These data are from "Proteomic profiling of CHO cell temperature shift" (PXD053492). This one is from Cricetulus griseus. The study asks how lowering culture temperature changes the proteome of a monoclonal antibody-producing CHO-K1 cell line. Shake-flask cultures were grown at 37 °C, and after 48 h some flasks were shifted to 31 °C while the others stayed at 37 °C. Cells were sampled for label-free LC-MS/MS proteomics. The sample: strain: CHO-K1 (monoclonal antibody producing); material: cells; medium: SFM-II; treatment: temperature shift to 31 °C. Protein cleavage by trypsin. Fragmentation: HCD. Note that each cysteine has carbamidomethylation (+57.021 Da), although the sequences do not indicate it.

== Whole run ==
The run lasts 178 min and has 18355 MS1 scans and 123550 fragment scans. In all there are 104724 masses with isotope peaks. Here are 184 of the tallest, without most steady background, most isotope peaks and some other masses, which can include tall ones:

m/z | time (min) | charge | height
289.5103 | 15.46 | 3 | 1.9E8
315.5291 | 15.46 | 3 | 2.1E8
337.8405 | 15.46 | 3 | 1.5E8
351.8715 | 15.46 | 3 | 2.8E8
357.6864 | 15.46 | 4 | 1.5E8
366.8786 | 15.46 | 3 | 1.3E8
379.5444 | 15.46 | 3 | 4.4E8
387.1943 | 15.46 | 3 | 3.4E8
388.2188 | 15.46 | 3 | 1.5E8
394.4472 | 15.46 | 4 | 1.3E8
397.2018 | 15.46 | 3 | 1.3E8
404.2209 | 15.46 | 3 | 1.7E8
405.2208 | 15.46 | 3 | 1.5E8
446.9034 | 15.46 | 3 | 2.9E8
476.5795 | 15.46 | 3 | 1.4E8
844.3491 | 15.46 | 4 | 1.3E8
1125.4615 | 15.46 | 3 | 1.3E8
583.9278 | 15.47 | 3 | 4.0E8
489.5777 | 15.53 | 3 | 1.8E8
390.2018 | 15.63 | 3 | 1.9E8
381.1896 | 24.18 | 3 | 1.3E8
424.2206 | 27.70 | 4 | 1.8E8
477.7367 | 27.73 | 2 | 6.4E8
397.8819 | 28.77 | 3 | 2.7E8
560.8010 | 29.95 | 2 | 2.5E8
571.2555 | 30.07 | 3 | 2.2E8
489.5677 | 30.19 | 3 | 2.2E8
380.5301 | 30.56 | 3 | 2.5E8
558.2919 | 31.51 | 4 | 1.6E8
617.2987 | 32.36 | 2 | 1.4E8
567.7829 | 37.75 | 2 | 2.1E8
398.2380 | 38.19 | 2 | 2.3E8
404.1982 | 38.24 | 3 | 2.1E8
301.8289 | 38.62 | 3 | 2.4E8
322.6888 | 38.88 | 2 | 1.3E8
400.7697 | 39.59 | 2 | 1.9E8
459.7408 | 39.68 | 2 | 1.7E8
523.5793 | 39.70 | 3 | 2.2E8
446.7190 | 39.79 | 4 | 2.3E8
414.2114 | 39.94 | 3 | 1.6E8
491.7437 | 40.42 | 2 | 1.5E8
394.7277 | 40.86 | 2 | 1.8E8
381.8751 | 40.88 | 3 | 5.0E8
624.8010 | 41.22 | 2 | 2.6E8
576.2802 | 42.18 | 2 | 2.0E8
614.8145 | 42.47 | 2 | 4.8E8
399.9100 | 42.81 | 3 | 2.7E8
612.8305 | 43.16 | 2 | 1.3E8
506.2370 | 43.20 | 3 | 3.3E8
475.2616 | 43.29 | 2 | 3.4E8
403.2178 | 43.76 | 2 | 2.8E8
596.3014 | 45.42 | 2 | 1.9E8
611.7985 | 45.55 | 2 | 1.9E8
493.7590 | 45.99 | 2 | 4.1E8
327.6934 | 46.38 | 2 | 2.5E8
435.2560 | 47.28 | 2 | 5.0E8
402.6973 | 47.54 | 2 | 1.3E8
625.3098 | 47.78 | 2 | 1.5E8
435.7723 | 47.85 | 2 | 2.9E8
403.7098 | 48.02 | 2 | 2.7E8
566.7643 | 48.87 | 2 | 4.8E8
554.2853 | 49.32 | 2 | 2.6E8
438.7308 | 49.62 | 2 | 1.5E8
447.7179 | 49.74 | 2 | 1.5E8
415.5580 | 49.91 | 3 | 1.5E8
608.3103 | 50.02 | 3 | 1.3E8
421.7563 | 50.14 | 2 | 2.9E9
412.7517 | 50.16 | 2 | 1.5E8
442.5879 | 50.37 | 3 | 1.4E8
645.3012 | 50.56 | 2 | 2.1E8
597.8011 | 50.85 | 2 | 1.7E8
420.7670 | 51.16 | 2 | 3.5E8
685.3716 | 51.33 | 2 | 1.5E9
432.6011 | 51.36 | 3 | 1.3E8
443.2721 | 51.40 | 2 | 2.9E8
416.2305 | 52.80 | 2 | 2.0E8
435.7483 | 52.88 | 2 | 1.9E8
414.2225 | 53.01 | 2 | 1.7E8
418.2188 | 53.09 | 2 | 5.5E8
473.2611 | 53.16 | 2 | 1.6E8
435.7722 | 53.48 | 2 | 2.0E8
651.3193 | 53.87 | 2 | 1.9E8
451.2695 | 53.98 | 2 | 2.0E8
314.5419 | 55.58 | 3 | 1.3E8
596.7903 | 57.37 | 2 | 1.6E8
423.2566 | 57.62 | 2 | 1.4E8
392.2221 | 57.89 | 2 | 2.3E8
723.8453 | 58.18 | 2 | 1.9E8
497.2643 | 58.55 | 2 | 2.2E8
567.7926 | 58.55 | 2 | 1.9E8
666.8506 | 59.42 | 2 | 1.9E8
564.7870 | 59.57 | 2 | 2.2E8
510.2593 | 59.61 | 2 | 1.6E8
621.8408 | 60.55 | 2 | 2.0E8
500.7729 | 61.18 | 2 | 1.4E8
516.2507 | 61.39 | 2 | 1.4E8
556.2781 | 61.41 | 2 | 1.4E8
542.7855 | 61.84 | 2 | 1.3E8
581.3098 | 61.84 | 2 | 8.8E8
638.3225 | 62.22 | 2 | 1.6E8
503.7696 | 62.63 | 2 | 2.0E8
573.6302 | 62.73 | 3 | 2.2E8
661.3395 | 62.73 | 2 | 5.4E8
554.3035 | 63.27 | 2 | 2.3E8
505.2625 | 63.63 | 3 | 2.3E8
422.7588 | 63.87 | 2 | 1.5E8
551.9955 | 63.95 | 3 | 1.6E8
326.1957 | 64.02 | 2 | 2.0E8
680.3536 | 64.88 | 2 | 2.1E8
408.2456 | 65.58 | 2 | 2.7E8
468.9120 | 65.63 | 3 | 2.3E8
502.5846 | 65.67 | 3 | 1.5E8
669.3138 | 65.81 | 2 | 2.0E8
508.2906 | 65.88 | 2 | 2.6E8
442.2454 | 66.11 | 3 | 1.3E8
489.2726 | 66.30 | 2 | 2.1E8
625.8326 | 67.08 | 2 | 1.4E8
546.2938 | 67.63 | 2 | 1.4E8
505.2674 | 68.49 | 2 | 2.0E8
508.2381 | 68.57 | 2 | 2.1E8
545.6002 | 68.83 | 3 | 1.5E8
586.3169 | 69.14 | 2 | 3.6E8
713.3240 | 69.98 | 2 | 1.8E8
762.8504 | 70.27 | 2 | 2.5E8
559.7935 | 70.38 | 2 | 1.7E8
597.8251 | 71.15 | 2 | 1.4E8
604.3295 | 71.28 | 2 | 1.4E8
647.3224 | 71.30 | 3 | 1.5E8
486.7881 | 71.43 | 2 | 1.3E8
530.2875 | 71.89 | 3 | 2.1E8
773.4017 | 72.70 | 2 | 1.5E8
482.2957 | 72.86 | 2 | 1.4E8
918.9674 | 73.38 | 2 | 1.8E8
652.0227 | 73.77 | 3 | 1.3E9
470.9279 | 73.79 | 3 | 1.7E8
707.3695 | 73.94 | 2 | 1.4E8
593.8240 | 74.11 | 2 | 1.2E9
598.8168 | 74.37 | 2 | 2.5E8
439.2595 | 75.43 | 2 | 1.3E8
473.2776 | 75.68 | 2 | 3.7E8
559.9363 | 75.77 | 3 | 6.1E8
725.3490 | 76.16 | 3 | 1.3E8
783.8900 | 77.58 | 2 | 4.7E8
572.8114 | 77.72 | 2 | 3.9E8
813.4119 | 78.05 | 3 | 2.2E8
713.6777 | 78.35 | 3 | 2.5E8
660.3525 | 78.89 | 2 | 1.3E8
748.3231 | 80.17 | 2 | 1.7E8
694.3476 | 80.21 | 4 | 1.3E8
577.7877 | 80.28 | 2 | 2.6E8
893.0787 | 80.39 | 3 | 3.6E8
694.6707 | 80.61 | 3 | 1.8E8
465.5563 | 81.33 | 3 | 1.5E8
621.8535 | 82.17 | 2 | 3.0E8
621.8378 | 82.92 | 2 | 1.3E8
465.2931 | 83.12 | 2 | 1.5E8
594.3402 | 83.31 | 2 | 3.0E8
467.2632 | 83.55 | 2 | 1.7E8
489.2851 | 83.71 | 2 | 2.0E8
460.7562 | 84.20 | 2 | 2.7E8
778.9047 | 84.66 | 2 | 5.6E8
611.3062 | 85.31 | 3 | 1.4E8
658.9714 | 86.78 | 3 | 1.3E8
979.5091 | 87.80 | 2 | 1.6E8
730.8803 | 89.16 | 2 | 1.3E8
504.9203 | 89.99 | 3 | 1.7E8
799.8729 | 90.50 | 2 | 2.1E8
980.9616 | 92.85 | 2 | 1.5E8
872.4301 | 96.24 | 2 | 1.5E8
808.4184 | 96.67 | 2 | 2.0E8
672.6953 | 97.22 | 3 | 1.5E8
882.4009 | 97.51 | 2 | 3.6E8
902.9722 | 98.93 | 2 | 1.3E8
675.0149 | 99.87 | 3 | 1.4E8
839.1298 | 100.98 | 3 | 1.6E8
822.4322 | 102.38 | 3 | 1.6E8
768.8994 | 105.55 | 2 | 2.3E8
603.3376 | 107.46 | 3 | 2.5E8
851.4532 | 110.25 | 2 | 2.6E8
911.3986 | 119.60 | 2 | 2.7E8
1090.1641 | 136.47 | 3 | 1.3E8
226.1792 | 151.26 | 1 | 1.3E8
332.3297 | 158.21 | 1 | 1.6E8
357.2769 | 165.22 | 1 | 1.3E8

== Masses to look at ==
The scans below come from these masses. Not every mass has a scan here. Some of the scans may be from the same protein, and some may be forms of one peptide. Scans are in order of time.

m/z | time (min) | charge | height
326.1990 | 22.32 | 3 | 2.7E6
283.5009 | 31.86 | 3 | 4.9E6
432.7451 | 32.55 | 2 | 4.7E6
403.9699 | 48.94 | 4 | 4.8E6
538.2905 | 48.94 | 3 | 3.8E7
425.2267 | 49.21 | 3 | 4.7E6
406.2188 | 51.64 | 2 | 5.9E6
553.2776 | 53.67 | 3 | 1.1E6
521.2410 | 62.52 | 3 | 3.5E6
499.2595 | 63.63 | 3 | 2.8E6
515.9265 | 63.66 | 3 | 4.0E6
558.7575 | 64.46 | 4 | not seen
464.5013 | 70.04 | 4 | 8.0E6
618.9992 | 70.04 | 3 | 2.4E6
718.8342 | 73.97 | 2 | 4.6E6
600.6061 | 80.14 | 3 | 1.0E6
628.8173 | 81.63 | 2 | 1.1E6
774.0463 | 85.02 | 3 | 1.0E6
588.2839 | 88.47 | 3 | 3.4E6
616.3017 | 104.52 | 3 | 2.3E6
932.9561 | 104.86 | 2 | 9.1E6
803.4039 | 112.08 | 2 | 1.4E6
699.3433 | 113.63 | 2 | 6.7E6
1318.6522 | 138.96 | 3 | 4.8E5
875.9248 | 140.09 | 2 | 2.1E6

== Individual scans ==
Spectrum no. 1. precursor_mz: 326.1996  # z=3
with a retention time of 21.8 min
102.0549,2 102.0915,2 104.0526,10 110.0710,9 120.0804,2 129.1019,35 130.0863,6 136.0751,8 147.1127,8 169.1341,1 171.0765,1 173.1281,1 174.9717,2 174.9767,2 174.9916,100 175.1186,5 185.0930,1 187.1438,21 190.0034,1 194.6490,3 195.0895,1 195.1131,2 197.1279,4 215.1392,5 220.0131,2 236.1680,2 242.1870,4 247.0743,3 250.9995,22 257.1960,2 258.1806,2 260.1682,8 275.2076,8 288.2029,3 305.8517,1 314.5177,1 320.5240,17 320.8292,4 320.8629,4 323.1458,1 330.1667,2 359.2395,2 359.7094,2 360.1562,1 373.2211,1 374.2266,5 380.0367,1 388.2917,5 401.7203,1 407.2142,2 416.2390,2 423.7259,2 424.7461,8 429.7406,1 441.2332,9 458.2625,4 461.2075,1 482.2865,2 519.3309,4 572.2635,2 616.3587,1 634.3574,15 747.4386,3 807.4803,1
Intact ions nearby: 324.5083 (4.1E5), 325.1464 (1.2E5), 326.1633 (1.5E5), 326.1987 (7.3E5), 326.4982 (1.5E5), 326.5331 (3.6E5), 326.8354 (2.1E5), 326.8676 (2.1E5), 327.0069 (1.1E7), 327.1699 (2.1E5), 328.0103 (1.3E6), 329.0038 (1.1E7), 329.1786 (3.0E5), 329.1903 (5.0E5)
Proposed sequence: KTLDMIKK
Reliability: near certain
Peak annotations: y1-H2O (129.1019) | prec-NH3^3 (320.5240) | y5 (634.3574) | Imm-M (104.0526) | b4-NH3 (441.2332) | y2 (275.2076) | y7^2 (424.7461) | y4^2 (260.1682) | y1 (147.1127) | y1-NH3 (130.0863) | y3 (388.2917) | y6^2 (374.2266) | y4 (519.3309) | b4 (458.2625) | y6 (747.4386) | y3^2 (194.6490) | y7-NH3^2 (416.2390) | y2-H2O (257.1960) | y2-NH3 (258.1806) | int(TLD) (330.1667) | int(TLDM) (461.2075) | int(LDM) (360.1562)

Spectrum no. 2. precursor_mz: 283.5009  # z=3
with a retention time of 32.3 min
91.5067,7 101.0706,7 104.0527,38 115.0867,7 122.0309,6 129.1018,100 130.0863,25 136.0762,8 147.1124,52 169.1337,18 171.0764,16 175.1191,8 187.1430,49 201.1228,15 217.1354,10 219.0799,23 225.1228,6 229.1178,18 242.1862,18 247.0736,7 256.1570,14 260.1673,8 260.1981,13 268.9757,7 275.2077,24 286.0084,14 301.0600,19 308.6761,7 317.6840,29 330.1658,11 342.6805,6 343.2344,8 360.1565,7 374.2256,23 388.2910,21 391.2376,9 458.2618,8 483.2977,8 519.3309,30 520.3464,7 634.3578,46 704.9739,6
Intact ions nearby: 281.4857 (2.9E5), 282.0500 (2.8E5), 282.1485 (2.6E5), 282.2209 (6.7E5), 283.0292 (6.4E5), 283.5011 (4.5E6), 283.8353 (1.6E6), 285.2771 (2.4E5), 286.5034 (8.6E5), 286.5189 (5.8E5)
Against scan 1, the neutral mass is about 128.10 Da lighter. Recurring here: scan 1's y1, y2, y3, y4, y4^2, y5 and y6^2. Moved by the same mass: that scan's b4 to 330.1658 (b3 here).
Proposed sequence: TLDMIKK
Reliability: near certain
Peak annotations: y1-H2O (129.1018) | y1 (147.1124) | a2 (187.1430) | y5 (634.3578) | Imm-M (104.0527) | y4 (519.3309) | y5^2 (317.6840) | y1-NH3 (130.0863) | y2 (275.2077) | y6^2 (374.2256) | int(DM-CO) (219.0799) | y3 (388.2910) | int(IK) (242.1862) | int(LD) (229.1178) | int(LD-CO) (201.1228) | b3 (330.1658) | y4^2 (260.1673) | y5-H2O^2 (308.6761) | int(DM) (247.0736) | int(LDM) (360.1565)

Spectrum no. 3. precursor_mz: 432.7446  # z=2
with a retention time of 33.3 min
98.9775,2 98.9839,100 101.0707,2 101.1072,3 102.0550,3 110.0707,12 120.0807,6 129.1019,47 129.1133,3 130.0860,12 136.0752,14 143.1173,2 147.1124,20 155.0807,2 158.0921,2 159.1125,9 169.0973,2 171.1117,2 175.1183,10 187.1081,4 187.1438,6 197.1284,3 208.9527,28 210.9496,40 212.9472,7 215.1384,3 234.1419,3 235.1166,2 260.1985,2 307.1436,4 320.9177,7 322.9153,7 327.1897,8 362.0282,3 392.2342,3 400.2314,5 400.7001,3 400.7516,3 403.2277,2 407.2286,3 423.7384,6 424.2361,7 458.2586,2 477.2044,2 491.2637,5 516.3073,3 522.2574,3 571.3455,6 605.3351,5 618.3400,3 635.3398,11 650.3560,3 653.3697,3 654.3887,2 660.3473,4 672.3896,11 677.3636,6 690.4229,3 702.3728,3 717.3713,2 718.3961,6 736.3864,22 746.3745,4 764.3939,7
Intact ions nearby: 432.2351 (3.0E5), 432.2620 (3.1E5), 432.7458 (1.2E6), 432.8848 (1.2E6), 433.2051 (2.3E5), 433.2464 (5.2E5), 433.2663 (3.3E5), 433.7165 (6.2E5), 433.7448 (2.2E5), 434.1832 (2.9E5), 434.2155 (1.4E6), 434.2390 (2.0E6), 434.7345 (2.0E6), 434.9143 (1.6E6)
Relative to scan 1, the neutral mass is about 112.10 Da lighter. Shared peaks include that scan's b4 and y1. Moved by the same mass: scan 1's y4 to 407.2286 (y3 here), y5 to 522.2574 (y4 here), y6 to 635.3398 (y5 here).
Proposed sequence: KTLDM[Oxidation]IK
Reliability: near certain
Peak annotations: y1-H2O (129.1019) | y6 (736.3864) | y1 (147.1124) | y1-NH3 (130.0860) | y6-CH4SO (672.3896) | y5 (635.3398) | prec-NH3^2 (424.2361) | y5-CH4SO (571.3455) | prec-H2O^2 (423.7384) | a1 (101.1072) | y3 (407.2286) | y4 (522.2574) | y2 (260.1985) | b4 (458.2586)

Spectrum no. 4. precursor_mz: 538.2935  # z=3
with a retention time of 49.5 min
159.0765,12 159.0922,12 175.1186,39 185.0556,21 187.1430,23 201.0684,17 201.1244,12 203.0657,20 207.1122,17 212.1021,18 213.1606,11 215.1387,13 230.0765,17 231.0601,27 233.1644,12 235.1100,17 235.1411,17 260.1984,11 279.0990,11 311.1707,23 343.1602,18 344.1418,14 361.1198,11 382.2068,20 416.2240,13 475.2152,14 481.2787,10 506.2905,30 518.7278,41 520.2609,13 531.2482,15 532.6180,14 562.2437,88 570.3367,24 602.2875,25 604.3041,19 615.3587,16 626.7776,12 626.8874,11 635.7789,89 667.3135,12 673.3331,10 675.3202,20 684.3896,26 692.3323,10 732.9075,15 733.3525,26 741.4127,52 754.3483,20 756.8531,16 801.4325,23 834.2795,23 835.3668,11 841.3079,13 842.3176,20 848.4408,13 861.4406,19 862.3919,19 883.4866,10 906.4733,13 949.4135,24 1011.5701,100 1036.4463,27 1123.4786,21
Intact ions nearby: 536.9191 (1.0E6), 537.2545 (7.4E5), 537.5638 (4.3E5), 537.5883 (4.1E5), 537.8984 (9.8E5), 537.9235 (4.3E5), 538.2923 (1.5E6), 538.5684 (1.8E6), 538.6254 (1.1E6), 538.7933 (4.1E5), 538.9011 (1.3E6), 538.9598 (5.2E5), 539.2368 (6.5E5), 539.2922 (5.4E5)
Proposed sequence: MNDIKPIWQRPSK
Reliability: near certain
Peak annotations: y8 (1011.5701) | y12^2 (741.4127) | y8^2 (506.2905) | y11^2 (684.3896) | b5 (602.2875) | y9^2 (570.3367) | y6 (801.4325) | int(NDI) (343.1602) | y5 (615.3587) | y12-NH3^2 (732.9075) | prec-NH3^3 (532.6180) | Imm-W (159.0922) | y10^2 (626.8874) | b3 (361.1198)

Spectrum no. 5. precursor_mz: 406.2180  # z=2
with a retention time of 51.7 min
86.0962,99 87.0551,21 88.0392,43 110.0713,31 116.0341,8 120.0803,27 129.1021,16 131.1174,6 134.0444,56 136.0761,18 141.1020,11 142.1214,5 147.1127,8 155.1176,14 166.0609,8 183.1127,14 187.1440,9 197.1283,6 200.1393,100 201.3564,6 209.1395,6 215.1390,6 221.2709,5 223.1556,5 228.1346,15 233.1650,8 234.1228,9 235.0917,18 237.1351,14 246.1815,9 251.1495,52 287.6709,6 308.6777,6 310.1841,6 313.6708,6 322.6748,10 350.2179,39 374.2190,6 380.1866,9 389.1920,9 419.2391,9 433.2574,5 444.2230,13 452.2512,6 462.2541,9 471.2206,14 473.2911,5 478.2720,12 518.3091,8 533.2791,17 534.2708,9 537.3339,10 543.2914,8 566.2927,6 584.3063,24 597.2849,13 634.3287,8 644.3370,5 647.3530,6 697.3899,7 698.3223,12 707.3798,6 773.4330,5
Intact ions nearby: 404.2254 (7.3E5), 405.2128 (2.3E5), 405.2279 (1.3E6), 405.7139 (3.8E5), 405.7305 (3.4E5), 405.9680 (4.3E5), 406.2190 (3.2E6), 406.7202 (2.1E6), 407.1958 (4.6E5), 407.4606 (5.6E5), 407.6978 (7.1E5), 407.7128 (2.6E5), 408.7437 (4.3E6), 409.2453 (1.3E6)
Proposed sequence: NLLHVTD
Reliability: near certain
Peak annotations: a2 (200.1393) | Imm-L/I (86.0962) | y1 (134.0444) | int(LH) (251.1495) | Imm-D (88.0392) | int(LHV) (350.2179) | Imm-H (110.0713) | y5 (584.3063) | a1 (87.0551) | y2 (235.0917) | b2 (228.1346) | int(HV) (237.1351) | y4 (471.2206) | b4 (478.2720) | y1-H2O (116.0341) | y6 (697.3899) | int(HV-CO) (209.1395) | y5-H2O (566.2927) | int(LH-CO) (223.1556)

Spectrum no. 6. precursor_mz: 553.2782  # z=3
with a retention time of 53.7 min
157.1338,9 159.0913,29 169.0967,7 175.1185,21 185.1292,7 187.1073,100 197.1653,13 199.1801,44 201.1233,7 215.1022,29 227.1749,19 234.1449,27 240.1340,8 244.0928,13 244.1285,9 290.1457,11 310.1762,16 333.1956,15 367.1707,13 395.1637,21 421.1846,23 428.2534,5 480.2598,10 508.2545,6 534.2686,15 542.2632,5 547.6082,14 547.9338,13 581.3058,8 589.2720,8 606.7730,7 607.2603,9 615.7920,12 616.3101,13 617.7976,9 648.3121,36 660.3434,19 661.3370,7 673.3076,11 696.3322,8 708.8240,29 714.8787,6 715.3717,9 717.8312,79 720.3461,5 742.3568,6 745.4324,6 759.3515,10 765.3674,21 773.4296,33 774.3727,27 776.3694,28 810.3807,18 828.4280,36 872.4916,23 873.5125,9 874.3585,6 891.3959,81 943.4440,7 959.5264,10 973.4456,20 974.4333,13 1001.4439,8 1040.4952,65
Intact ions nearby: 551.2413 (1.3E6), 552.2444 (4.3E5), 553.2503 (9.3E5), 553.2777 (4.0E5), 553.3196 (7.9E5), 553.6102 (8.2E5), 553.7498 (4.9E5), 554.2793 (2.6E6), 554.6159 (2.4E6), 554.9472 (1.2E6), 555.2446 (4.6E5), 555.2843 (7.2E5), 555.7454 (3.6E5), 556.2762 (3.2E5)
Proposed sequence: KIADEKYNDTFWK
Reliability: near certain
Peak annotations: y11^2 (708.8240) | Imm-W (159.0913) | y12^2 (765.3674) | y7 (973.4456) | y6 (810.3807) | y2 (333.1956) | prec-NH3^3 (547.6082) | y9^2 (615.7920) | y10^2 (673.3076) | y3 (480.2598) | y5 (696.3322) | y4 (581.3058) | b4 (428.2534) | y8-H2O^2 (542.2632)
Likely co-fragmented peptide: DVDQNLMDR (2+), giving y1 (175.1185) | b2 (215.1022) | y2 (290.1457) | y3 (421.1846) | y4 (534.2686) | y5 (648.3121) | y6 (776.3694) | y7 (891.3959)

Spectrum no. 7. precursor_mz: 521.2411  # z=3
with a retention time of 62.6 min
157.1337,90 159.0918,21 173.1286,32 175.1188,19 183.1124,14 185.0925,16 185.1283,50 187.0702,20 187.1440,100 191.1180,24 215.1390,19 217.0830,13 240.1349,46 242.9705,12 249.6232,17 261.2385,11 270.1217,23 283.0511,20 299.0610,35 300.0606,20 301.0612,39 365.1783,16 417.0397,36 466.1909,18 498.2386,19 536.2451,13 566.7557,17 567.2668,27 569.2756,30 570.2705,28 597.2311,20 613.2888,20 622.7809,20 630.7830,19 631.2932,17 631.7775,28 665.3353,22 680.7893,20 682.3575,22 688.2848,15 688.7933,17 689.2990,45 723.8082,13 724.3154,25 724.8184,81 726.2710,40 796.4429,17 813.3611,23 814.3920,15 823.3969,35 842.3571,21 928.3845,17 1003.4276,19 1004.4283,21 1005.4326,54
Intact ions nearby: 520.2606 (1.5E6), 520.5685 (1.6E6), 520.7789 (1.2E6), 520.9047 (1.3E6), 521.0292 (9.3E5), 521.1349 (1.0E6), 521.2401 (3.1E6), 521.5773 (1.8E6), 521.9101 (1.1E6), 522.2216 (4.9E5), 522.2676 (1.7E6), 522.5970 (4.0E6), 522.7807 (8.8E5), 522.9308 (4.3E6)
Proposed sequence: IADEKYNDTFW[Dioxidation]K
Reliability: very likely
Peak annotations: a2 (157.1337) | y11^2 (724.8184) | y7 (1005.4326) | b2 (185.1283) | y10^2 (689.2990) | y9^2 (631.7775) | y8^2 (567.2668) | y6 (842.3571) | Imm-W (159.0918) | y4 (613.2888) | y10-NH3^2 (680.7893) | y9-H2O^2 (622.7809) | y2 (365.1783)

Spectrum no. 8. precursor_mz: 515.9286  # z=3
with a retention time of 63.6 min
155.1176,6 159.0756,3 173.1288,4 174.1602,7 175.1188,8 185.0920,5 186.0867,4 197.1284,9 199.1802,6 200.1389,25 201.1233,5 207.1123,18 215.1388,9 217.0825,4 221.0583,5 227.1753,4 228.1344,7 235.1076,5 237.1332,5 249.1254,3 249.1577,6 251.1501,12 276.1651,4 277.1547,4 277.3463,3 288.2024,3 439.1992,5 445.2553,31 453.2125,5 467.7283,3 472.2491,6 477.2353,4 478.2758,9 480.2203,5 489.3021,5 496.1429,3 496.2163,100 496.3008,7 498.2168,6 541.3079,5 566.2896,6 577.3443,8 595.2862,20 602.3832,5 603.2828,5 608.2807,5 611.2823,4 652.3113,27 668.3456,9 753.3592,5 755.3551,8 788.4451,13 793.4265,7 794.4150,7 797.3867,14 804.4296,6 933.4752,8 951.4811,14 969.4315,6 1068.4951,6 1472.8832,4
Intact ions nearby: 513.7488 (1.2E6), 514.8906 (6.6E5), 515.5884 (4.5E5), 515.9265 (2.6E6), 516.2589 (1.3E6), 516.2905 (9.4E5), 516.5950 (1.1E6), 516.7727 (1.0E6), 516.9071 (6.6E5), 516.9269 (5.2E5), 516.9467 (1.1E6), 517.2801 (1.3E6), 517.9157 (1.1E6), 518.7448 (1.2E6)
Compared with scan 5, this peptide measures about 734.34 Da heavier. Recurring here: scan 5's b2 and b4. Shifted by that mass: that scan's y2 to 969.4315 (y9 here).
Proposed sequence: NLLHVTDTGVGM[Dioxidation]TR
Reliability: very likely
Peak annotations: y4 (496.2163) | y6 (652.3113) | a2 (200.1389) | y5 (595.2862) | b9 (951.4811) | int(LH) (251.1501) | b4 (478.2758) | b5 (577.3443) | b9-H2O (933.4752) | y1 (175.1188) | b7 (793.4265) | b2 (228.1344) | int(LL-CO) (199.1802) | y9 (969.4315) | y10 (1068.4951) | int(HVTD) (453.2125) | int(VT) (201.1233) | int(GM[Dioxidation]) (221.0583) | y7 (753.3592) | y11^2 (603.2828) | int(HV) (237.1332) | y3 (439.1992) | int(VT-CO) (173.1288) | y2 (276.1651) | int(TD) (217.0825) | int(LL) (227.1753) | b9-NH3^2 (467.7283) | int(TG) (159.0756)

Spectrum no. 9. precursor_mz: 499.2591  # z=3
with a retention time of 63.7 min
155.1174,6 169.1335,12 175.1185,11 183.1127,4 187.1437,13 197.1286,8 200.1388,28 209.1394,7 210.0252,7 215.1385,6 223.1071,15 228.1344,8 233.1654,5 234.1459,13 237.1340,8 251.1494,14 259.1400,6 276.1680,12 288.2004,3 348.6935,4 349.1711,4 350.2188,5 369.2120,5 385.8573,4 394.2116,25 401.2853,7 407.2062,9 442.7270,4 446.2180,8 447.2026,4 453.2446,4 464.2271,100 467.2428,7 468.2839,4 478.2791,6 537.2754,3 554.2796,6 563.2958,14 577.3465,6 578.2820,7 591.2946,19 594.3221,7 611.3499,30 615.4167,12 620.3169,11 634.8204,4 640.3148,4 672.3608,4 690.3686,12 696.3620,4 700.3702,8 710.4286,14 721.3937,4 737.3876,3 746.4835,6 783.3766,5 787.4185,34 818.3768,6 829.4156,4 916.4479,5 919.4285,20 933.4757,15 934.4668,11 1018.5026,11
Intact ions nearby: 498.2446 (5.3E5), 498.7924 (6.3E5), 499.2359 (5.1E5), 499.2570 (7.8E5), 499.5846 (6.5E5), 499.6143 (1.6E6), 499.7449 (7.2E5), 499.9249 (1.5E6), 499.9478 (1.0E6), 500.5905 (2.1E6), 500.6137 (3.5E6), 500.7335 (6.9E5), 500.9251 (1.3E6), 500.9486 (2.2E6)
Proposed sequence: NLLHVTDT[Dehydrated]GVGMTR
Reliability: toss-up
Other candidates: NLLHVTD[Dehydrated]TGVGMTR, long shot; NLLHVT[Dehydrated]DTGVGMTR, long shot
The site of the modification is ambiguous.
Peak annotations (first sequence): y4 (464.2271) | a2 (200.1388) | y9 (919.4285) | b9 (933.4757) | y5 (563.2958) | int(LH) (251.1494) | y2 (276.1680) | y1 (175.1185) | y6 (620.3169) | y10 (1018.5026) | y3 (407.2062) | y4-H2O (446.2180) | int(HV) (237.1340) | b2 (228.1344) | y11^2 (578.2820) | int(HV-CO) (209.1394) | b9^2 (467.2428) | b5 (577.3465) | y8 (818.3768) | y2-NH3 (259.1400) | b4 (478.2791) | int(LHV) (350.2188) | b9-NH3 (916.4479) | y12^2 (634.8204) | y4-NH3 (447.2026) | y11^3 (385.8573)

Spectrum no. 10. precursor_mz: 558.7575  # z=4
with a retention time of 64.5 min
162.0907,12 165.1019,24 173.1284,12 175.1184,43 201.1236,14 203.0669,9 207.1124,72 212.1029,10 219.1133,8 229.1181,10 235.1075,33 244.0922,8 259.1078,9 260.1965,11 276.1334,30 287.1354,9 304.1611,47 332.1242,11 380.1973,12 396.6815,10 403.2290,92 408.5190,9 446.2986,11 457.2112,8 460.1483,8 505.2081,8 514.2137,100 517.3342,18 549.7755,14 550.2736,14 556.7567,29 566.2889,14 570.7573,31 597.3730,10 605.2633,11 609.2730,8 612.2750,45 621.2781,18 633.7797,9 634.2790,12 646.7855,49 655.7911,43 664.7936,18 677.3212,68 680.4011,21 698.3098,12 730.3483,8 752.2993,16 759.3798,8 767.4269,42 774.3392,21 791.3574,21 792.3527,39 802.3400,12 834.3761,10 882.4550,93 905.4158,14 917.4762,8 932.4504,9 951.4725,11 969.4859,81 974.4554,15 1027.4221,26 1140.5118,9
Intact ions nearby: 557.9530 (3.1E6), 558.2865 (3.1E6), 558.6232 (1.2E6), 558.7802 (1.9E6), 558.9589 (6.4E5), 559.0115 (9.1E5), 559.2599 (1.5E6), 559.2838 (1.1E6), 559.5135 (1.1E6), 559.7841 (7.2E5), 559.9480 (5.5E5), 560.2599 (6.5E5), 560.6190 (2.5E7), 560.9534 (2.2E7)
Proposed sequence: FQSSHHSTDITSLD[Dehydrated]QYVER
Reliability: very likely
Peak annotations: b9^2 (514.2137) | y3 (403.2290) | y5-NH3 (677.3212) | y2 (304.1611) | b11-H2O^2 (612.2750) | b12-H2O^2 (655.7911) | y1 (175.1184) | b10^2 (570.7573) | b2 (276.1334) | b9 (1027.4221) | y6-NH3 (774.3392) | y6 (791.3574) | b12^2 (664.7936) | b11^2 (621.2781) | y8-NH3 (974.4554) | int(SL) (201.1236) | y4 (566.2889) | int(SL-CO) (173.1284) | int(DI) (229.1181) | y2-NH3 (287.1354) | b2-NH3 (259.1078) | b10 (1140.5118) | b9-H2O^2 (505.2081)

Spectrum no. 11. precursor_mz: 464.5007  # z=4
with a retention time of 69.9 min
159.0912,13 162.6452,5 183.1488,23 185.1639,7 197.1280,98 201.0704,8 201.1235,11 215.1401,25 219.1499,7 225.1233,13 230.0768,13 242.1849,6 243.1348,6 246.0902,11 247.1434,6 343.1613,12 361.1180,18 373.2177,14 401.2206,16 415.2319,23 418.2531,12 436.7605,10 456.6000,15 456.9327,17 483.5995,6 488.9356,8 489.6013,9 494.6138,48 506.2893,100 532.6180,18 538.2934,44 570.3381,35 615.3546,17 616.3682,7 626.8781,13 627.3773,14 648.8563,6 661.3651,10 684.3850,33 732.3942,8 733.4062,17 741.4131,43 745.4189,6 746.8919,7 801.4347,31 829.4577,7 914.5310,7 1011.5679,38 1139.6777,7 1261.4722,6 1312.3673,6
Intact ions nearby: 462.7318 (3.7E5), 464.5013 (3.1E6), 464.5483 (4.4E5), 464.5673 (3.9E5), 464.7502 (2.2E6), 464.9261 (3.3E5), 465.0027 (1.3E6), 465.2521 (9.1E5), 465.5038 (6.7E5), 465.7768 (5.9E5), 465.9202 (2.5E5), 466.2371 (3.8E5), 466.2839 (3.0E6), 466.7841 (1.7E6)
Compared with scan 4, this peptide measures about 242.12 Da heavier. The peaks in common include that scan's y5, y6, y8, y8^2, y9^2, y10^2, y11^2 and y12^2.
Proposed sequence: ELMNDIKPIWQRPSK
Reliability: near certain
Peak annotations: y8^2 (506.2893) | y12^3 (494.6138) | y13^3 (538.2934) | y12^2 (741.4131) | y8 (1011.5679) | y9^2 (570.3381) | y11^2 (684.3850) | y6 (801.4347) | a2 (215.1401) | int(MND) (361.1180) | y5 (615.3546) | y11^3 M+1 (456.9327) | y6^2 (401.2206) | y11^3 (456.6000) | y10^2 M+1 (627.3773) | y10^2 (626.8781) | Imm-W (159.0912) | b2-H2O (225.1233) | int(ND) (230.0768) | int(NDI) (343.1613) | y10^3 (418.2531) | int(MN) (246.0902) | y7 (914.5310) | y9 (1139.6777) | int(IK) (242.1849) | b2 (243.1348)

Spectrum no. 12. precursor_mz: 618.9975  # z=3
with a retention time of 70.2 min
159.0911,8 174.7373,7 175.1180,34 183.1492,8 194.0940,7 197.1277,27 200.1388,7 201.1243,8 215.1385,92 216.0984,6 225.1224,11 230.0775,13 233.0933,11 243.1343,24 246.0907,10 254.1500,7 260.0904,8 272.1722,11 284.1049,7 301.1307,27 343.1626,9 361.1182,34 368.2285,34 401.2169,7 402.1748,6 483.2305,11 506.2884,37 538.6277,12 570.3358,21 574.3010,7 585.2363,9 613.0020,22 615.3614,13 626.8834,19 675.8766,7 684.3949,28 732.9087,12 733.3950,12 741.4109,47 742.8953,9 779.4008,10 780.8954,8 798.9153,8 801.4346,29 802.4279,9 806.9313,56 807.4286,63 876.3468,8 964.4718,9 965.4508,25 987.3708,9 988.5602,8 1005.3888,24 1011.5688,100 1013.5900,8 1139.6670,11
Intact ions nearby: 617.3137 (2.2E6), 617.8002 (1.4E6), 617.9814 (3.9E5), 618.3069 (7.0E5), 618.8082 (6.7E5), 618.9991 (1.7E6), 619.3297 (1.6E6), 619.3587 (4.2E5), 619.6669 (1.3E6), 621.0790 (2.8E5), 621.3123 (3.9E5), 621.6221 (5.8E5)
Same neutral mass as scan 11, at another charge and at about the same time. Shared peaks include scan 11's y6^2, y8, y8^2, y9, y9^2, y10^2, y11^2 and y12^2.
Proposed sequence: ELMNDIKPIWQRPSK
Reliability: near certain
Peak annotations: y8 (1011.5688) | a2 (215.1385) | y13^2 M+1 (807.4286) | y13^2 (806.9313) | y12^2 (741.4109) | y8^2 (506.2884) | int(MND) (361.1182) | y6 (801.4346) | y11^2 (684.3949) | b2 (243.1343) | prec-H2O^3 (613.0020) | y9^2 (570.3358) | y10^2 (626.8834) | y5 (615.3614) | int(ND) (230.0775) | y12-NH3^2 (732.9087) | b2-H2O (225.1224) | y9 (1139.6670) | int(MN) (246.0907) | b5-H2O (585.2363) | b13-H2O^2 (802.4279) | int(NDI) (343.1626) | Imm-W (159.0911) | y11-NH3^2 (675.8766) | y6^2 (401.2169)

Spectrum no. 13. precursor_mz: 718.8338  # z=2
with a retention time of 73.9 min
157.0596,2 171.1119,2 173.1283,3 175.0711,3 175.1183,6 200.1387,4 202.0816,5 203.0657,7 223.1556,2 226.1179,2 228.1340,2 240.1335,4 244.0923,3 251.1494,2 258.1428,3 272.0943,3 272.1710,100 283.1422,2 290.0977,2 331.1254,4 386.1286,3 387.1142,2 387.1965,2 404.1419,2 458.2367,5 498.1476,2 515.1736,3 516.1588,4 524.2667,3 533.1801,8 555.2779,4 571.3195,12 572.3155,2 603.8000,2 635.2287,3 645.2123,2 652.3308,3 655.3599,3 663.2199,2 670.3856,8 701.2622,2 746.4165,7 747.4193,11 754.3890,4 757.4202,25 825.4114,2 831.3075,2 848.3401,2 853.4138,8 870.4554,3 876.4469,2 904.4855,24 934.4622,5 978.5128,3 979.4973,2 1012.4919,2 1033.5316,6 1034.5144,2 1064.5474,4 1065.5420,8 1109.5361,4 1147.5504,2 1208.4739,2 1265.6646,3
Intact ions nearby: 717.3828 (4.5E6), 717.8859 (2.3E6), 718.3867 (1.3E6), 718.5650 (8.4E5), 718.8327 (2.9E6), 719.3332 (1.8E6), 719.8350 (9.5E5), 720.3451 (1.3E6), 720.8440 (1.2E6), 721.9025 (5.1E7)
Proposed sequence: SDSNEFSVIADPR
Reliability: near certain
Peak annotations: y2 (272.1710) | y7 (757.4202) | y8 (904.4855) | y5 (571.3195) | b5 (533.1801) | y6 (670.3856) | b2 (203.0657) | y9 (1033.5316) | y1 (175.1183) | y4 (458.2367) | int(SN) (202.0816) | b5-NH3 (516.1588) | int(SNE) (331.1254) | int(NE) (244.0923) | b5-H2O (515.1736) | a2 (175.0711) | b4-H2O (386.1286) | b4 (404.1419) | b8-H2O (848.3401) | b3 (290.0977) | b4-NH3 (387.1142) | y3 (387.1965) | b6-NH3 (663.2199)

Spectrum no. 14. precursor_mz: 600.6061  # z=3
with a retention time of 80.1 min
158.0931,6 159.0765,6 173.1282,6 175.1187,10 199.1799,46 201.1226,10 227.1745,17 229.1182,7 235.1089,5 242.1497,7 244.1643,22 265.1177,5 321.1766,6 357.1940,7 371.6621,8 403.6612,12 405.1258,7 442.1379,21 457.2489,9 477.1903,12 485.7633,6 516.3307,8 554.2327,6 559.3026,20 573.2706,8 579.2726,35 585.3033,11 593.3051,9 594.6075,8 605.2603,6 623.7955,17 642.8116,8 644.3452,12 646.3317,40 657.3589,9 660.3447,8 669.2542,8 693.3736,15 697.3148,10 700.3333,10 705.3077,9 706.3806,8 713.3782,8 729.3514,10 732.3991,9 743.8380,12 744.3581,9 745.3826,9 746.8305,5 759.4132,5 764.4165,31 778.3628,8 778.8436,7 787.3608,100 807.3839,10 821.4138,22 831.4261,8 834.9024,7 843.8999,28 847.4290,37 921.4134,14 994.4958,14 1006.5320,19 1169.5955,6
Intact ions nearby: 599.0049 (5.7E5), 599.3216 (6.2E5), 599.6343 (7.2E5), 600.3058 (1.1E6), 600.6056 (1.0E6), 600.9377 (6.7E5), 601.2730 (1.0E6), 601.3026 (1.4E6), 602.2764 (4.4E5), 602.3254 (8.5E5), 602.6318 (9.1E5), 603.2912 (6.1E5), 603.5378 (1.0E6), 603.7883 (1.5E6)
Proposed sequence: RVFITDDFHDM[Oxidation]M[Dioxidation]PK
Reliability: very likely
Peak annotations: b7 (847.4290) | prec-CH4SO^3 (579.2726) | y2 (244.1643) | b10^2 (623.7955) | b8 (994.4958) | y6^2 (403.6612) | y7^2 (477.1903) | b11^2 (697.3148) | b6 (732.3991) | prec-H2O^3 (594.6075) | b4 (516.3307) | y5 (669.2542) | y6-CH4SO^2 (371.6621) | b12^2 (778.8436) | y4 (554.2327) | y5-CH4SO (605.2603)

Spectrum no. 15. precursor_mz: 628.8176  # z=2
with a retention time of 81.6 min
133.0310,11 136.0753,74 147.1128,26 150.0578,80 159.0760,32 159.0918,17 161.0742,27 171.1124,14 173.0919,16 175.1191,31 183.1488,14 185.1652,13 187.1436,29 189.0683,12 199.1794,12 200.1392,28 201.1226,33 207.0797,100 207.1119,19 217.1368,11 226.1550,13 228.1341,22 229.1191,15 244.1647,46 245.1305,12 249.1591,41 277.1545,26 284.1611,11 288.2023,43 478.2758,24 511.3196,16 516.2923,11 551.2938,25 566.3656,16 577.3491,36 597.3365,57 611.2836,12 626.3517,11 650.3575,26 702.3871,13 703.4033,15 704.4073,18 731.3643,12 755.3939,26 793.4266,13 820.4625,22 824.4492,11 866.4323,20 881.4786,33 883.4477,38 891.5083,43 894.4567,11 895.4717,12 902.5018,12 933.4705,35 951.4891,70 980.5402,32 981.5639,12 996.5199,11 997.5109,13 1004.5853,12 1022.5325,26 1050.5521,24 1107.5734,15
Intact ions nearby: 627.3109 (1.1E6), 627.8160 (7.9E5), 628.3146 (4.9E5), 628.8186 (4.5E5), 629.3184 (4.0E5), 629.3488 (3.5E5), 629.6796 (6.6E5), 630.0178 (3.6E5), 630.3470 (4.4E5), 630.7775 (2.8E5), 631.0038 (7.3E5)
Compared with scan 8, this peptide measures about 289.14 Da lighter. Shared peaks include that scan's b2, b4, b5, b7 and b9. Shifted by that mass: that scan's y3 to 150.0578 (y1 here), y4 to 207.0797 (y2 here).
Proposed sequence: NLLHVTDTGVGM
Reliability: near certain
Peak annotations: y2 (207.0797) | y1 (150.0578) | b9 (951.4891) | b5 (577.3491) | b9-H2O (933.4705) | a2 (200.1392) | b10 (1050.5521) | b4 (478.2758) | b2 (228.1341) | b11 (1107.5734) | b7 (793.4266) | y2-H2O (189.0683) | b8 (894.4567)

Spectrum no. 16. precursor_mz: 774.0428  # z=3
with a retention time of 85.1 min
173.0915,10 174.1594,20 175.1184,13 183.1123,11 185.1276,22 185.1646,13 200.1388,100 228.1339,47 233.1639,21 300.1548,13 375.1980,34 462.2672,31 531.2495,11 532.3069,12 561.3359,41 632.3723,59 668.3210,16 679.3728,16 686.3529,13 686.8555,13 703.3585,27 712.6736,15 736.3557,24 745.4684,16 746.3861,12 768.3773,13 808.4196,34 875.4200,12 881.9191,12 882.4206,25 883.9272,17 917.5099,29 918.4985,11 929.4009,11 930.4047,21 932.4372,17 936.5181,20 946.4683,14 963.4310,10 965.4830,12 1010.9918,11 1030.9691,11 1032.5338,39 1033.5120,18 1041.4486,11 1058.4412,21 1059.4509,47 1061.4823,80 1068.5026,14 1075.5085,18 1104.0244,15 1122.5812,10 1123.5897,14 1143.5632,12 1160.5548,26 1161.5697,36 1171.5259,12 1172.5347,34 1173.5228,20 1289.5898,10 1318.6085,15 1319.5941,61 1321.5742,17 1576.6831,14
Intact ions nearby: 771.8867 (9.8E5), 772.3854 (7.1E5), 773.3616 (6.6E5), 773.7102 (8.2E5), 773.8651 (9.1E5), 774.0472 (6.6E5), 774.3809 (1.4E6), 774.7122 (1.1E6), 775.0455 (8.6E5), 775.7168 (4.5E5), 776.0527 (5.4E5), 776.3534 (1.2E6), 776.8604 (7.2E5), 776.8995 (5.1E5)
Proposed sequence: IADEKYN[Deamidated]DTFWKEFGTNIK
Reliability: toss-up
Peak annotations: y7 (808.4196) | y14^2 (882.4206) | b2 (185.1276) | y8 (936.5181) | y6 (679.3728) | y17^3 (712.6736) | y18^2 (1104.0244) | y15^2 (946.4683) | y17^2 (1068.5026) | y9 M+1 (1123.5897) | prec-NH3^3 (768.3773) | b3 (300.1548) | y5 (532.3069) | b17^2 (1030.9691) | y16^2 (1010.9918) | y8-H2O (918.4985) | y9 (1122.5812)

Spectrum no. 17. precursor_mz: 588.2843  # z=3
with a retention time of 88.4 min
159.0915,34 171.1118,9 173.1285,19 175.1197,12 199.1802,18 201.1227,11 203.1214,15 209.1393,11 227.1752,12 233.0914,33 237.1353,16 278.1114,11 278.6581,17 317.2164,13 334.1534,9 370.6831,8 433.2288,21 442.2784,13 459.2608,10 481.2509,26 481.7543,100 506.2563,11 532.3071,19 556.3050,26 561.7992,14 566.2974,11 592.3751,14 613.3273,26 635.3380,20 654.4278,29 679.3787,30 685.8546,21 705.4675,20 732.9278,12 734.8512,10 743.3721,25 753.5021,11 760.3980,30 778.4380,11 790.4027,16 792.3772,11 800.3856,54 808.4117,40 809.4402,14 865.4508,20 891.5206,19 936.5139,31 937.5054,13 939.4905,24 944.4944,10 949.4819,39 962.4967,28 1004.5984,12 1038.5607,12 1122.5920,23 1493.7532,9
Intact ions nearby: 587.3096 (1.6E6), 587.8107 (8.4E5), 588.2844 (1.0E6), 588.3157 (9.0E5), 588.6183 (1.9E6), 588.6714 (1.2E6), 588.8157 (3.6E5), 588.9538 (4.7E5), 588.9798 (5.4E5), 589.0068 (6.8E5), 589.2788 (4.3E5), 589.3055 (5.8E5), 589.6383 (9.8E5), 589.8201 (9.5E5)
Proposed sequence: YNDTFWKEFGTNIK
Reliability: near certain
Peak annotations: y13^2 (800.3856) | y7 (808.4117) | Imm-W (159.0915) | y8 (936.5139) | y6 (679.3787) | y12^2 (743.3721) | y9 (1122.5920) | y11^2 (685.8546) | y10^2 (635.3380) | y5 (532.3071) | y7-H2O (790.4027) | y9^2 (561.7992) | b2 (278.1114) | y12-NH3^2 (734.8512)

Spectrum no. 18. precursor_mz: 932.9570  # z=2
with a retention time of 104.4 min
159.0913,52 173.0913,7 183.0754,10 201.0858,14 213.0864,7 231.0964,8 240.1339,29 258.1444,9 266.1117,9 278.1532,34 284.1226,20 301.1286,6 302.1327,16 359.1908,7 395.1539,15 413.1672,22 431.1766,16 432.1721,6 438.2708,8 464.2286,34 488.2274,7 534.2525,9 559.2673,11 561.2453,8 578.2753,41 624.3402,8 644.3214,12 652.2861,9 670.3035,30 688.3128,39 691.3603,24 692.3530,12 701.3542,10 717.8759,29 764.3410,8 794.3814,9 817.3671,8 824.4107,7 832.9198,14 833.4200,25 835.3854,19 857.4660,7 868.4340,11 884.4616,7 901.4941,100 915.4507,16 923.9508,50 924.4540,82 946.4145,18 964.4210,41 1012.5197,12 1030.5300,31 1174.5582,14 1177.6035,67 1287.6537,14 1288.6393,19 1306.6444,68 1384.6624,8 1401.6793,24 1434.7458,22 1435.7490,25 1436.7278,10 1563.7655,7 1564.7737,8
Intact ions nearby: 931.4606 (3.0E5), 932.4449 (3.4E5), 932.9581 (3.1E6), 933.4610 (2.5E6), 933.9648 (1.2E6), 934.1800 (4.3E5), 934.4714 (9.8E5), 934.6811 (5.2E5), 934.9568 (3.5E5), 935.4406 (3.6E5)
Proposed sequence: EATEKEFEPLLNWMK
Reliability: near certain
Peak annotations: y7 (901.4941) | prec-NH3^2 (924.4540) | y10 (1306.6444) | y9 (1177.6035) | Imm-W (159.0913) | prec-H2O^2 (923.9508) | y4 (578.2753) | b8 (964.4210) | b6 (688.3128) | y3 (464.2286) | y2 (278.1532) | y8 (1030.5300) | b6-H2O (670.3035) | y11^2 (717.8759) | int(EK-H2O) (240.1339) | y11 M+1 (1435.7490) | y13^2 M+1 (833.4200) | b12 (1401.6793) | y5 (691.3603) | y11 (1434.7458) | b4-H2O (413.1672) | b3-H2O (284.1226) | y10-H2O (1288.6393) | b7 (835.3854) | b8-H2O (946.4145) | b3 (302.1327) | b4 (431.1766) | b11 (1287.6537) | y13^2 (832.9198) | b10 (1174.5582) | b2 (201.0858) | b11^2 (644.3214) | y8-H2O (1012.5197) | b12-H2O^2 (692.3530) | y14^2 (868.4340) | b5 (559.2673) | b2-H2O (183.0754) | b12^2 (701.3542) | b13^2 (794.3814) | int(EK) (258.1444) | int(EKEF) (534.2525) | int(TE) (231.0964) | b12-NH3 (1384.6624) | int(PLLN) (438.2708) | y4-NH3 (561.2453) | b7-H2O (817.3671) | y12 M+1 (1564.7737) | y7-NH3 (884.4616) | int(TE-H2O) (213.0864) | y13-NH3^2 (824.4107) | y12 (1563.7655) | a2 (173.0913) | int(TEK) (359.1908) | int(NWM) (432.1721) | int(NW) (301.1286)

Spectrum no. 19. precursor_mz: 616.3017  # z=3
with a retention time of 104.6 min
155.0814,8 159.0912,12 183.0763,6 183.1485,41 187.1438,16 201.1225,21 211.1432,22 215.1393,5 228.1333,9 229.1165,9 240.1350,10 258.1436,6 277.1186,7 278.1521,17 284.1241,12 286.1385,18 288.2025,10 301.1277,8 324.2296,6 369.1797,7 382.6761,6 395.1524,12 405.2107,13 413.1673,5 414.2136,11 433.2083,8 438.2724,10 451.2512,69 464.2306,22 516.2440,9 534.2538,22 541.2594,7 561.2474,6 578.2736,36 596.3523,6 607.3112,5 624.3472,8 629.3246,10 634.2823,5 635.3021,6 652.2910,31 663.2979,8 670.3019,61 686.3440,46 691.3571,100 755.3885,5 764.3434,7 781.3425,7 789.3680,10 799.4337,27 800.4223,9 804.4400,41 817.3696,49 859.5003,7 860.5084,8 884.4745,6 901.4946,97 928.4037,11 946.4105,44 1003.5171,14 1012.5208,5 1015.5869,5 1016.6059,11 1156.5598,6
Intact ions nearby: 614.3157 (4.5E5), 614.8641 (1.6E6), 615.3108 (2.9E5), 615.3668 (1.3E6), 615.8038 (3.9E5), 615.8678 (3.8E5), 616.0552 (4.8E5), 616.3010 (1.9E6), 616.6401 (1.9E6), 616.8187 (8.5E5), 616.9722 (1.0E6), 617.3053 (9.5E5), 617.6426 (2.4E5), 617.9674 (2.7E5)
Proposed sequence: EAT[Dehydrated]EKEFEPLLNWMK
Reliability: toss-up
Other candidates: EATE[Dehydrated]KEFEPLLNWMK, long shot; E[Dehydrated]ATEKEFEPLLNWMK, long shot; EATEKE[Dehydrated]FEPLLNWMK, long shot
The site of the modification is ambiguous.
Peak annotations (first sequence): y5 (691.3571) | y7 (901.4946) | y7^2 (451.2512) | b6 (670.3019) | b7 (817.3696) | b8 (946.4105) | y6 (804.4400) | int(PL-CO) (183.1485) | y4 (578.2736) | b6-H2O (652.2910) | int(EKEF) (534.2538) | int(PL) (211.1432) | y3 (464.2306) | y2 (278.1521) | int(KEF) (405.2107) | b4-H2O (395.1524) | Imm-W (159.0912) | b3 (284.1241) | b8-H2O (928.4037) | int(LNW) (414.2136) | int(PLLN) (438.2724) | int(EK-H2O) (240.1350) | int(LN) (228.1333) | int(NW) (301.1277) | int(PLLNW) (624.3472) | int(AT[Dehydrated]) (155.0814) | int(EF) (277.1186) | b5 (541.2594) | y4-NH3 (561.2474) | y7-NH3 (884.4745) | b2-H2O (183.0763) | int(EK) (258.1436) | int(PLL) (324.2296) | y8-H2O (1012.5208) | int(PLLNWM) (755.3885) | b4 (413.1673)

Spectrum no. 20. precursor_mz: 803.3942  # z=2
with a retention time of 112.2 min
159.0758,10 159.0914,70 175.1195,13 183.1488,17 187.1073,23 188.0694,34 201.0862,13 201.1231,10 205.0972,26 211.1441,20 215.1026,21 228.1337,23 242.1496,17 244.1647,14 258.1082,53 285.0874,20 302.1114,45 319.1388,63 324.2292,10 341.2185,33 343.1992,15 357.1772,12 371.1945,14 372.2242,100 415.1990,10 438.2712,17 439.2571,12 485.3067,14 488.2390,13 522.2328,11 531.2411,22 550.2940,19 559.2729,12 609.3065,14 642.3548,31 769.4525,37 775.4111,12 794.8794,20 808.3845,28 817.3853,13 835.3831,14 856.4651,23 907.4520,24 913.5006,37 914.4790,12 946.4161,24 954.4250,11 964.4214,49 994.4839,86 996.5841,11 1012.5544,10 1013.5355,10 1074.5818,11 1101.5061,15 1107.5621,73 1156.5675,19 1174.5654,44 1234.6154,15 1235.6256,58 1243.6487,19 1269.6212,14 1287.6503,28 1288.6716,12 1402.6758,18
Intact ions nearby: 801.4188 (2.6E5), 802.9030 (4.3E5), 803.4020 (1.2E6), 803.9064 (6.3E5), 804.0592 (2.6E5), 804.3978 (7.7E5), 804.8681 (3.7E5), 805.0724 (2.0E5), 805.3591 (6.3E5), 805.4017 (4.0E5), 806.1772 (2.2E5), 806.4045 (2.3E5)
Compared with scan 18, this peptide measures about 259.13 Da lighter. Recurring here: that scan's b2, b5, b7, b8, b10 and b11. Shifted by that mass: that scan's y3 to 205.0972 (y1 here), y7 to 642.3548 (y5 here).
Proposed sequence: EATEKEFEPLLNW
Reliability: near certain
Peak annotations: Imm-W (159.0914) | y2 (319.1388) | b8 (964.4214) | y2-NH3 (302.1114) | b10 (1174.5654) | int(LLN) (341.2185) | y5 (642.3548) | b11 (1287.6503) | y1 (205.0972) | b8-H2O (946.4161) | b9^2 (531.2411) | prec-NH3^2 (794.8794) | b10-H2O (1156.5675) | int(PLLN) (438.2712) | b11-H2O (1269.6212) | b7 (835.3831) | b2 (201.0862) | b5 (559.2729) | b9-H2O^2 (522.2328) | y3-NH3 (415.1990) | int(PLL) (324.2292)

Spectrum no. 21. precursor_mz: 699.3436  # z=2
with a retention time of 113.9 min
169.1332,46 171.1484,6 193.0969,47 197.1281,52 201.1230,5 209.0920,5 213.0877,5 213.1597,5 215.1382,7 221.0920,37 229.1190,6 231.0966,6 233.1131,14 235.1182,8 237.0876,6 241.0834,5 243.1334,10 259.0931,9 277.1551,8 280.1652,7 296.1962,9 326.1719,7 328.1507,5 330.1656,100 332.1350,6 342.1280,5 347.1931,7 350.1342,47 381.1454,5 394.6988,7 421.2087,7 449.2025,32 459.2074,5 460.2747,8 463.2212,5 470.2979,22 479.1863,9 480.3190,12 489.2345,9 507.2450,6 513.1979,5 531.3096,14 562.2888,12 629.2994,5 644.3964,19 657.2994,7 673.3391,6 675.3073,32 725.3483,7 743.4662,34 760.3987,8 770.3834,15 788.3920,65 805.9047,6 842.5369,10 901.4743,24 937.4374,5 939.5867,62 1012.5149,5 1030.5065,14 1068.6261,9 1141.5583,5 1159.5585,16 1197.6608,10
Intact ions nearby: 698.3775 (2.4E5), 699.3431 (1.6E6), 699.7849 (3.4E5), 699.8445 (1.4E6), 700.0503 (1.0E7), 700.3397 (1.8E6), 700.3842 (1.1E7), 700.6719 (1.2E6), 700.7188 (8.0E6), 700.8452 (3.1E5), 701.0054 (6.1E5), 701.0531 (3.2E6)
Proposed sequence: GYEVIYLTEPVD
Reliability: near certain
Peak annotations: y3 (330.1656) | a2 (193.0969) | b3 (350.1342) | b2 (221.0920) | b4 (449.2025) | y2 (233.1131) | b5 (562.2888) | int(EPV) (326.1719) | b6 (725.3483) | a4 (421.2087) | int(YLTE) (507.2450) | y6 (673.3391) | y4 (459.2074) | int(TEP) (328.1507)

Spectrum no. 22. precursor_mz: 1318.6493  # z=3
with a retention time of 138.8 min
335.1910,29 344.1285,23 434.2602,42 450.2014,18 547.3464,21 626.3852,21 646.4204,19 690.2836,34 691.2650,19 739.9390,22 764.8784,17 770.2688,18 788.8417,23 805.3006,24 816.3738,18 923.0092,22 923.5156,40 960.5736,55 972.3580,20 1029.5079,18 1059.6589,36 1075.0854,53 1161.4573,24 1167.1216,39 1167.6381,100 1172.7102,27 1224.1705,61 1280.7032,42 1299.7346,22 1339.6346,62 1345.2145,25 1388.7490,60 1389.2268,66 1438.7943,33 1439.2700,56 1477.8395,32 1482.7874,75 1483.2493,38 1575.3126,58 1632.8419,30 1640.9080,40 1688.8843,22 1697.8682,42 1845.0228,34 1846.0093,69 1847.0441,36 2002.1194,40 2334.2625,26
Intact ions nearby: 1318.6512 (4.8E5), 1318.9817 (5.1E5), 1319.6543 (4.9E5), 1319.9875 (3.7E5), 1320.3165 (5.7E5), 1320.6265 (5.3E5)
Proposed sequence: MTEAQEDGQSTSELIGQ[Deamidated]FGVGFYSAFLVADKVIVTSK
Reliability: long shot
Peak annotations: y22^2 (1167.6381) | y28^2 (1482.7874) | y23^2 (1224.1705) | y26^2 (1388.7490) | y30^2 (1575.3126) | y27^2 (1439.2700) | y9 (960.5736) | y4 (434.2602) | y24^2 (1280.7032) | y17^2 M+1 (923.5156) | y15 (1640.9080) | y10 (1059.6589) | b6 (690.2836) | y17 (1845.0228) | y14 (1477.8395) | y31^2 (1632.8419) | y3 (335.1910) | y11 (1172.7102) | y22 (2334.2625) | y25^2 (1345.2145) | b7 (805.3006) | b11-NH3 (1161.4573) | b3-H2O (344.1285) | y17^2 (923.0092) | y5 (547.3464) | b9-H2O (972.3580) | y6 (646.4204)

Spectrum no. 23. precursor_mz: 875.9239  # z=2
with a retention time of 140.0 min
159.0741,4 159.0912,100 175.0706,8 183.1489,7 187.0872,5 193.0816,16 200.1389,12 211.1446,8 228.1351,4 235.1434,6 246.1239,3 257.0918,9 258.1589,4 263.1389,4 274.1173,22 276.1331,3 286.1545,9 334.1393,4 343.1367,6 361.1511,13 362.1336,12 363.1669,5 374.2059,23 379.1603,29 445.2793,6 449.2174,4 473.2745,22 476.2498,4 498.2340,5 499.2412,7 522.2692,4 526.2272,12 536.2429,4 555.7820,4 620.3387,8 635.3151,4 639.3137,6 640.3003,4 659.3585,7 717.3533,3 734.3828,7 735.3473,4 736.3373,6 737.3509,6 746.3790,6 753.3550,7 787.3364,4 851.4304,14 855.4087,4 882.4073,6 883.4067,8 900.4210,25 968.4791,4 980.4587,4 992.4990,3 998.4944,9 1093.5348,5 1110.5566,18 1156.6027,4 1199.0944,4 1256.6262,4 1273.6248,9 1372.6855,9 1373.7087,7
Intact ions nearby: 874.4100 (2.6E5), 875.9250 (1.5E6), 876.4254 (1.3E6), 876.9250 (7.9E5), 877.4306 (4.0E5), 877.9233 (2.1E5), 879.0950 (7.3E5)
Proposed sequence: YSQFINFPIYVWSS
Reliability: near certain
Peak annotations: Imm-W (159.0912) | b3 (379.1603) | b7 (900.4210) | int(PIY) (374.2059) | int(WS) (274.1173) | int(PIYV) (473.2745) | b9 (1110.5566) | y2 (193.0816) | y7 (851.4304) | b3-H2O (361.1511) | b3-NH3 (362.1336) | b4 (526.2272) | int(IN-CO) (200.1389) | int(VW) (286.1545) | b11 (1372.6855) | y8 (998.4944) | b10 (1273.6248) | int(PI) (211.1446) | b7-NH3 (883.4067) | y2-H2O (175.0706) | int(PIYVW) (659.3585) | b6 (753.3550) | int(PI-CO) (183.1489) | b7-H2O (882.4073) | b6-NH3 (736.3373) | int(YV-CO) (235.1434) | b5 (639.3137) | int(SQF) (363.1669) | a4 (498.2340) | b9-NH3 (1093.5348) | int(YVW) (449.2174) | int(SQFI) (476.2498) | int(IN) (228.1351) | int(VW-CO) (258.1589) | b6-H2O (735.3473) | int(YV) (263.1389) | int(FINF) (522.2692) | b8-NH3 (980.4587) | int(QF) (276.1331) | int(WS-CO) (246.1239)

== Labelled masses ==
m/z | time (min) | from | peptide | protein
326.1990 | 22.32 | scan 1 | KTLDMIKK | Hsp90b1
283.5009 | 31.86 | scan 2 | TLDMIKK | Hsp90b1
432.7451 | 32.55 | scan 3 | KTLDM[Oxidation]IK | Hsp90b1
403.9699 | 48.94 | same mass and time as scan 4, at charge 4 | MNDIKPIWQRPSK | Hsp90b1
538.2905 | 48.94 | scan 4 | MNDIKPIWQRPSK | Hsp90b1
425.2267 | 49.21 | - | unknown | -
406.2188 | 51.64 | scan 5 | NLLHVTD | Hsp90b1
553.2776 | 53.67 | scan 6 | KIADEKYNDTFWK | Hsp90b1
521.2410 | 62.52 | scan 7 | IADEKYNDTFW[Dioxidation]K | Hsp90b1
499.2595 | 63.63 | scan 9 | NLLHVTDT[Dehydrated]GVGMTR (site uncertain) | Hsp90b1
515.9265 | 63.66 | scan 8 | NLLHVTDTGVGM[Dioxidation]TR | Hsp90b1
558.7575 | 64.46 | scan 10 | FQSSHHSTDITSLD[Dehydrated]QYVER | Hsp90b1
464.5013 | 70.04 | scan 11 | ELMNDIKPIWQRPSK | Hsp90b1
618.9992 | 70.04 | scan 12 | ELMNDIKPIWQRPSK | Hsp90b1
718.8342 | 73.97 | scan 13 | SDSNEFSVIADPR | Hsp90b1
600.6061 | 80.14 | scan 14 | RVFITDDFHDM[Oxidation]M[Dioxidation]PK | Hsp90b1
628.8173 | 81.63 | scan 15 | NLLHVTDTGVGM | Hsp90b1
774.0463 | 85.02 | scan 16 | IADEKYN[Deamidated]DTFWKEFGTNIK (only a guess) | Hsp90b1, if the peptide is right
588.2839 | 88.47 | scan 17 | YNDTFWKEFGTNIK | Hsp90b1
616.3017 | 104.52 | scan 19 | EAT[Dehydrated]EKEFEPLLNWMK (site uncertain) | Hsp90b1
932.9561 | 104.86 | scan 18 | EATEKEFEPLLNWMK | Hsp90b1
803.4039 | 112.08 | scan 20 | EATEKEFEPLLNW | Hsp90b1
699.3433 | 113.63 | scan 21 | GYEVIYLTEPVD | Hsp90b1
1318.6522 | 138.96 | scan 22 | MTEAQEDGQSTSELIGQ[Deamidated]FGVGFYSAFLVADKVIVTSK (only a guess) | Hsp90b1, if the peptide is right
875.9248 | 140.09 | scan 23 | YSQFINFPIYVWSS | Hsp90b1

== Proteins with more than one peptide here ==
- Scans 1, 2, 3, 4, 5, 6, 7, 8, 9, 10, 11, 12, 13, 14, 15, 17, 18, 19, 20, 21 and 23: 18 peptides of Endoplasmin (Hsp90b1, G3HQM6). These scans cover residues 143-156, 225-237, 271-284, 334-348, 415-428, 467-493, 512-530, 562-573 and 609-623 of its 803 residues. Scans 16 and 22 may belong here too.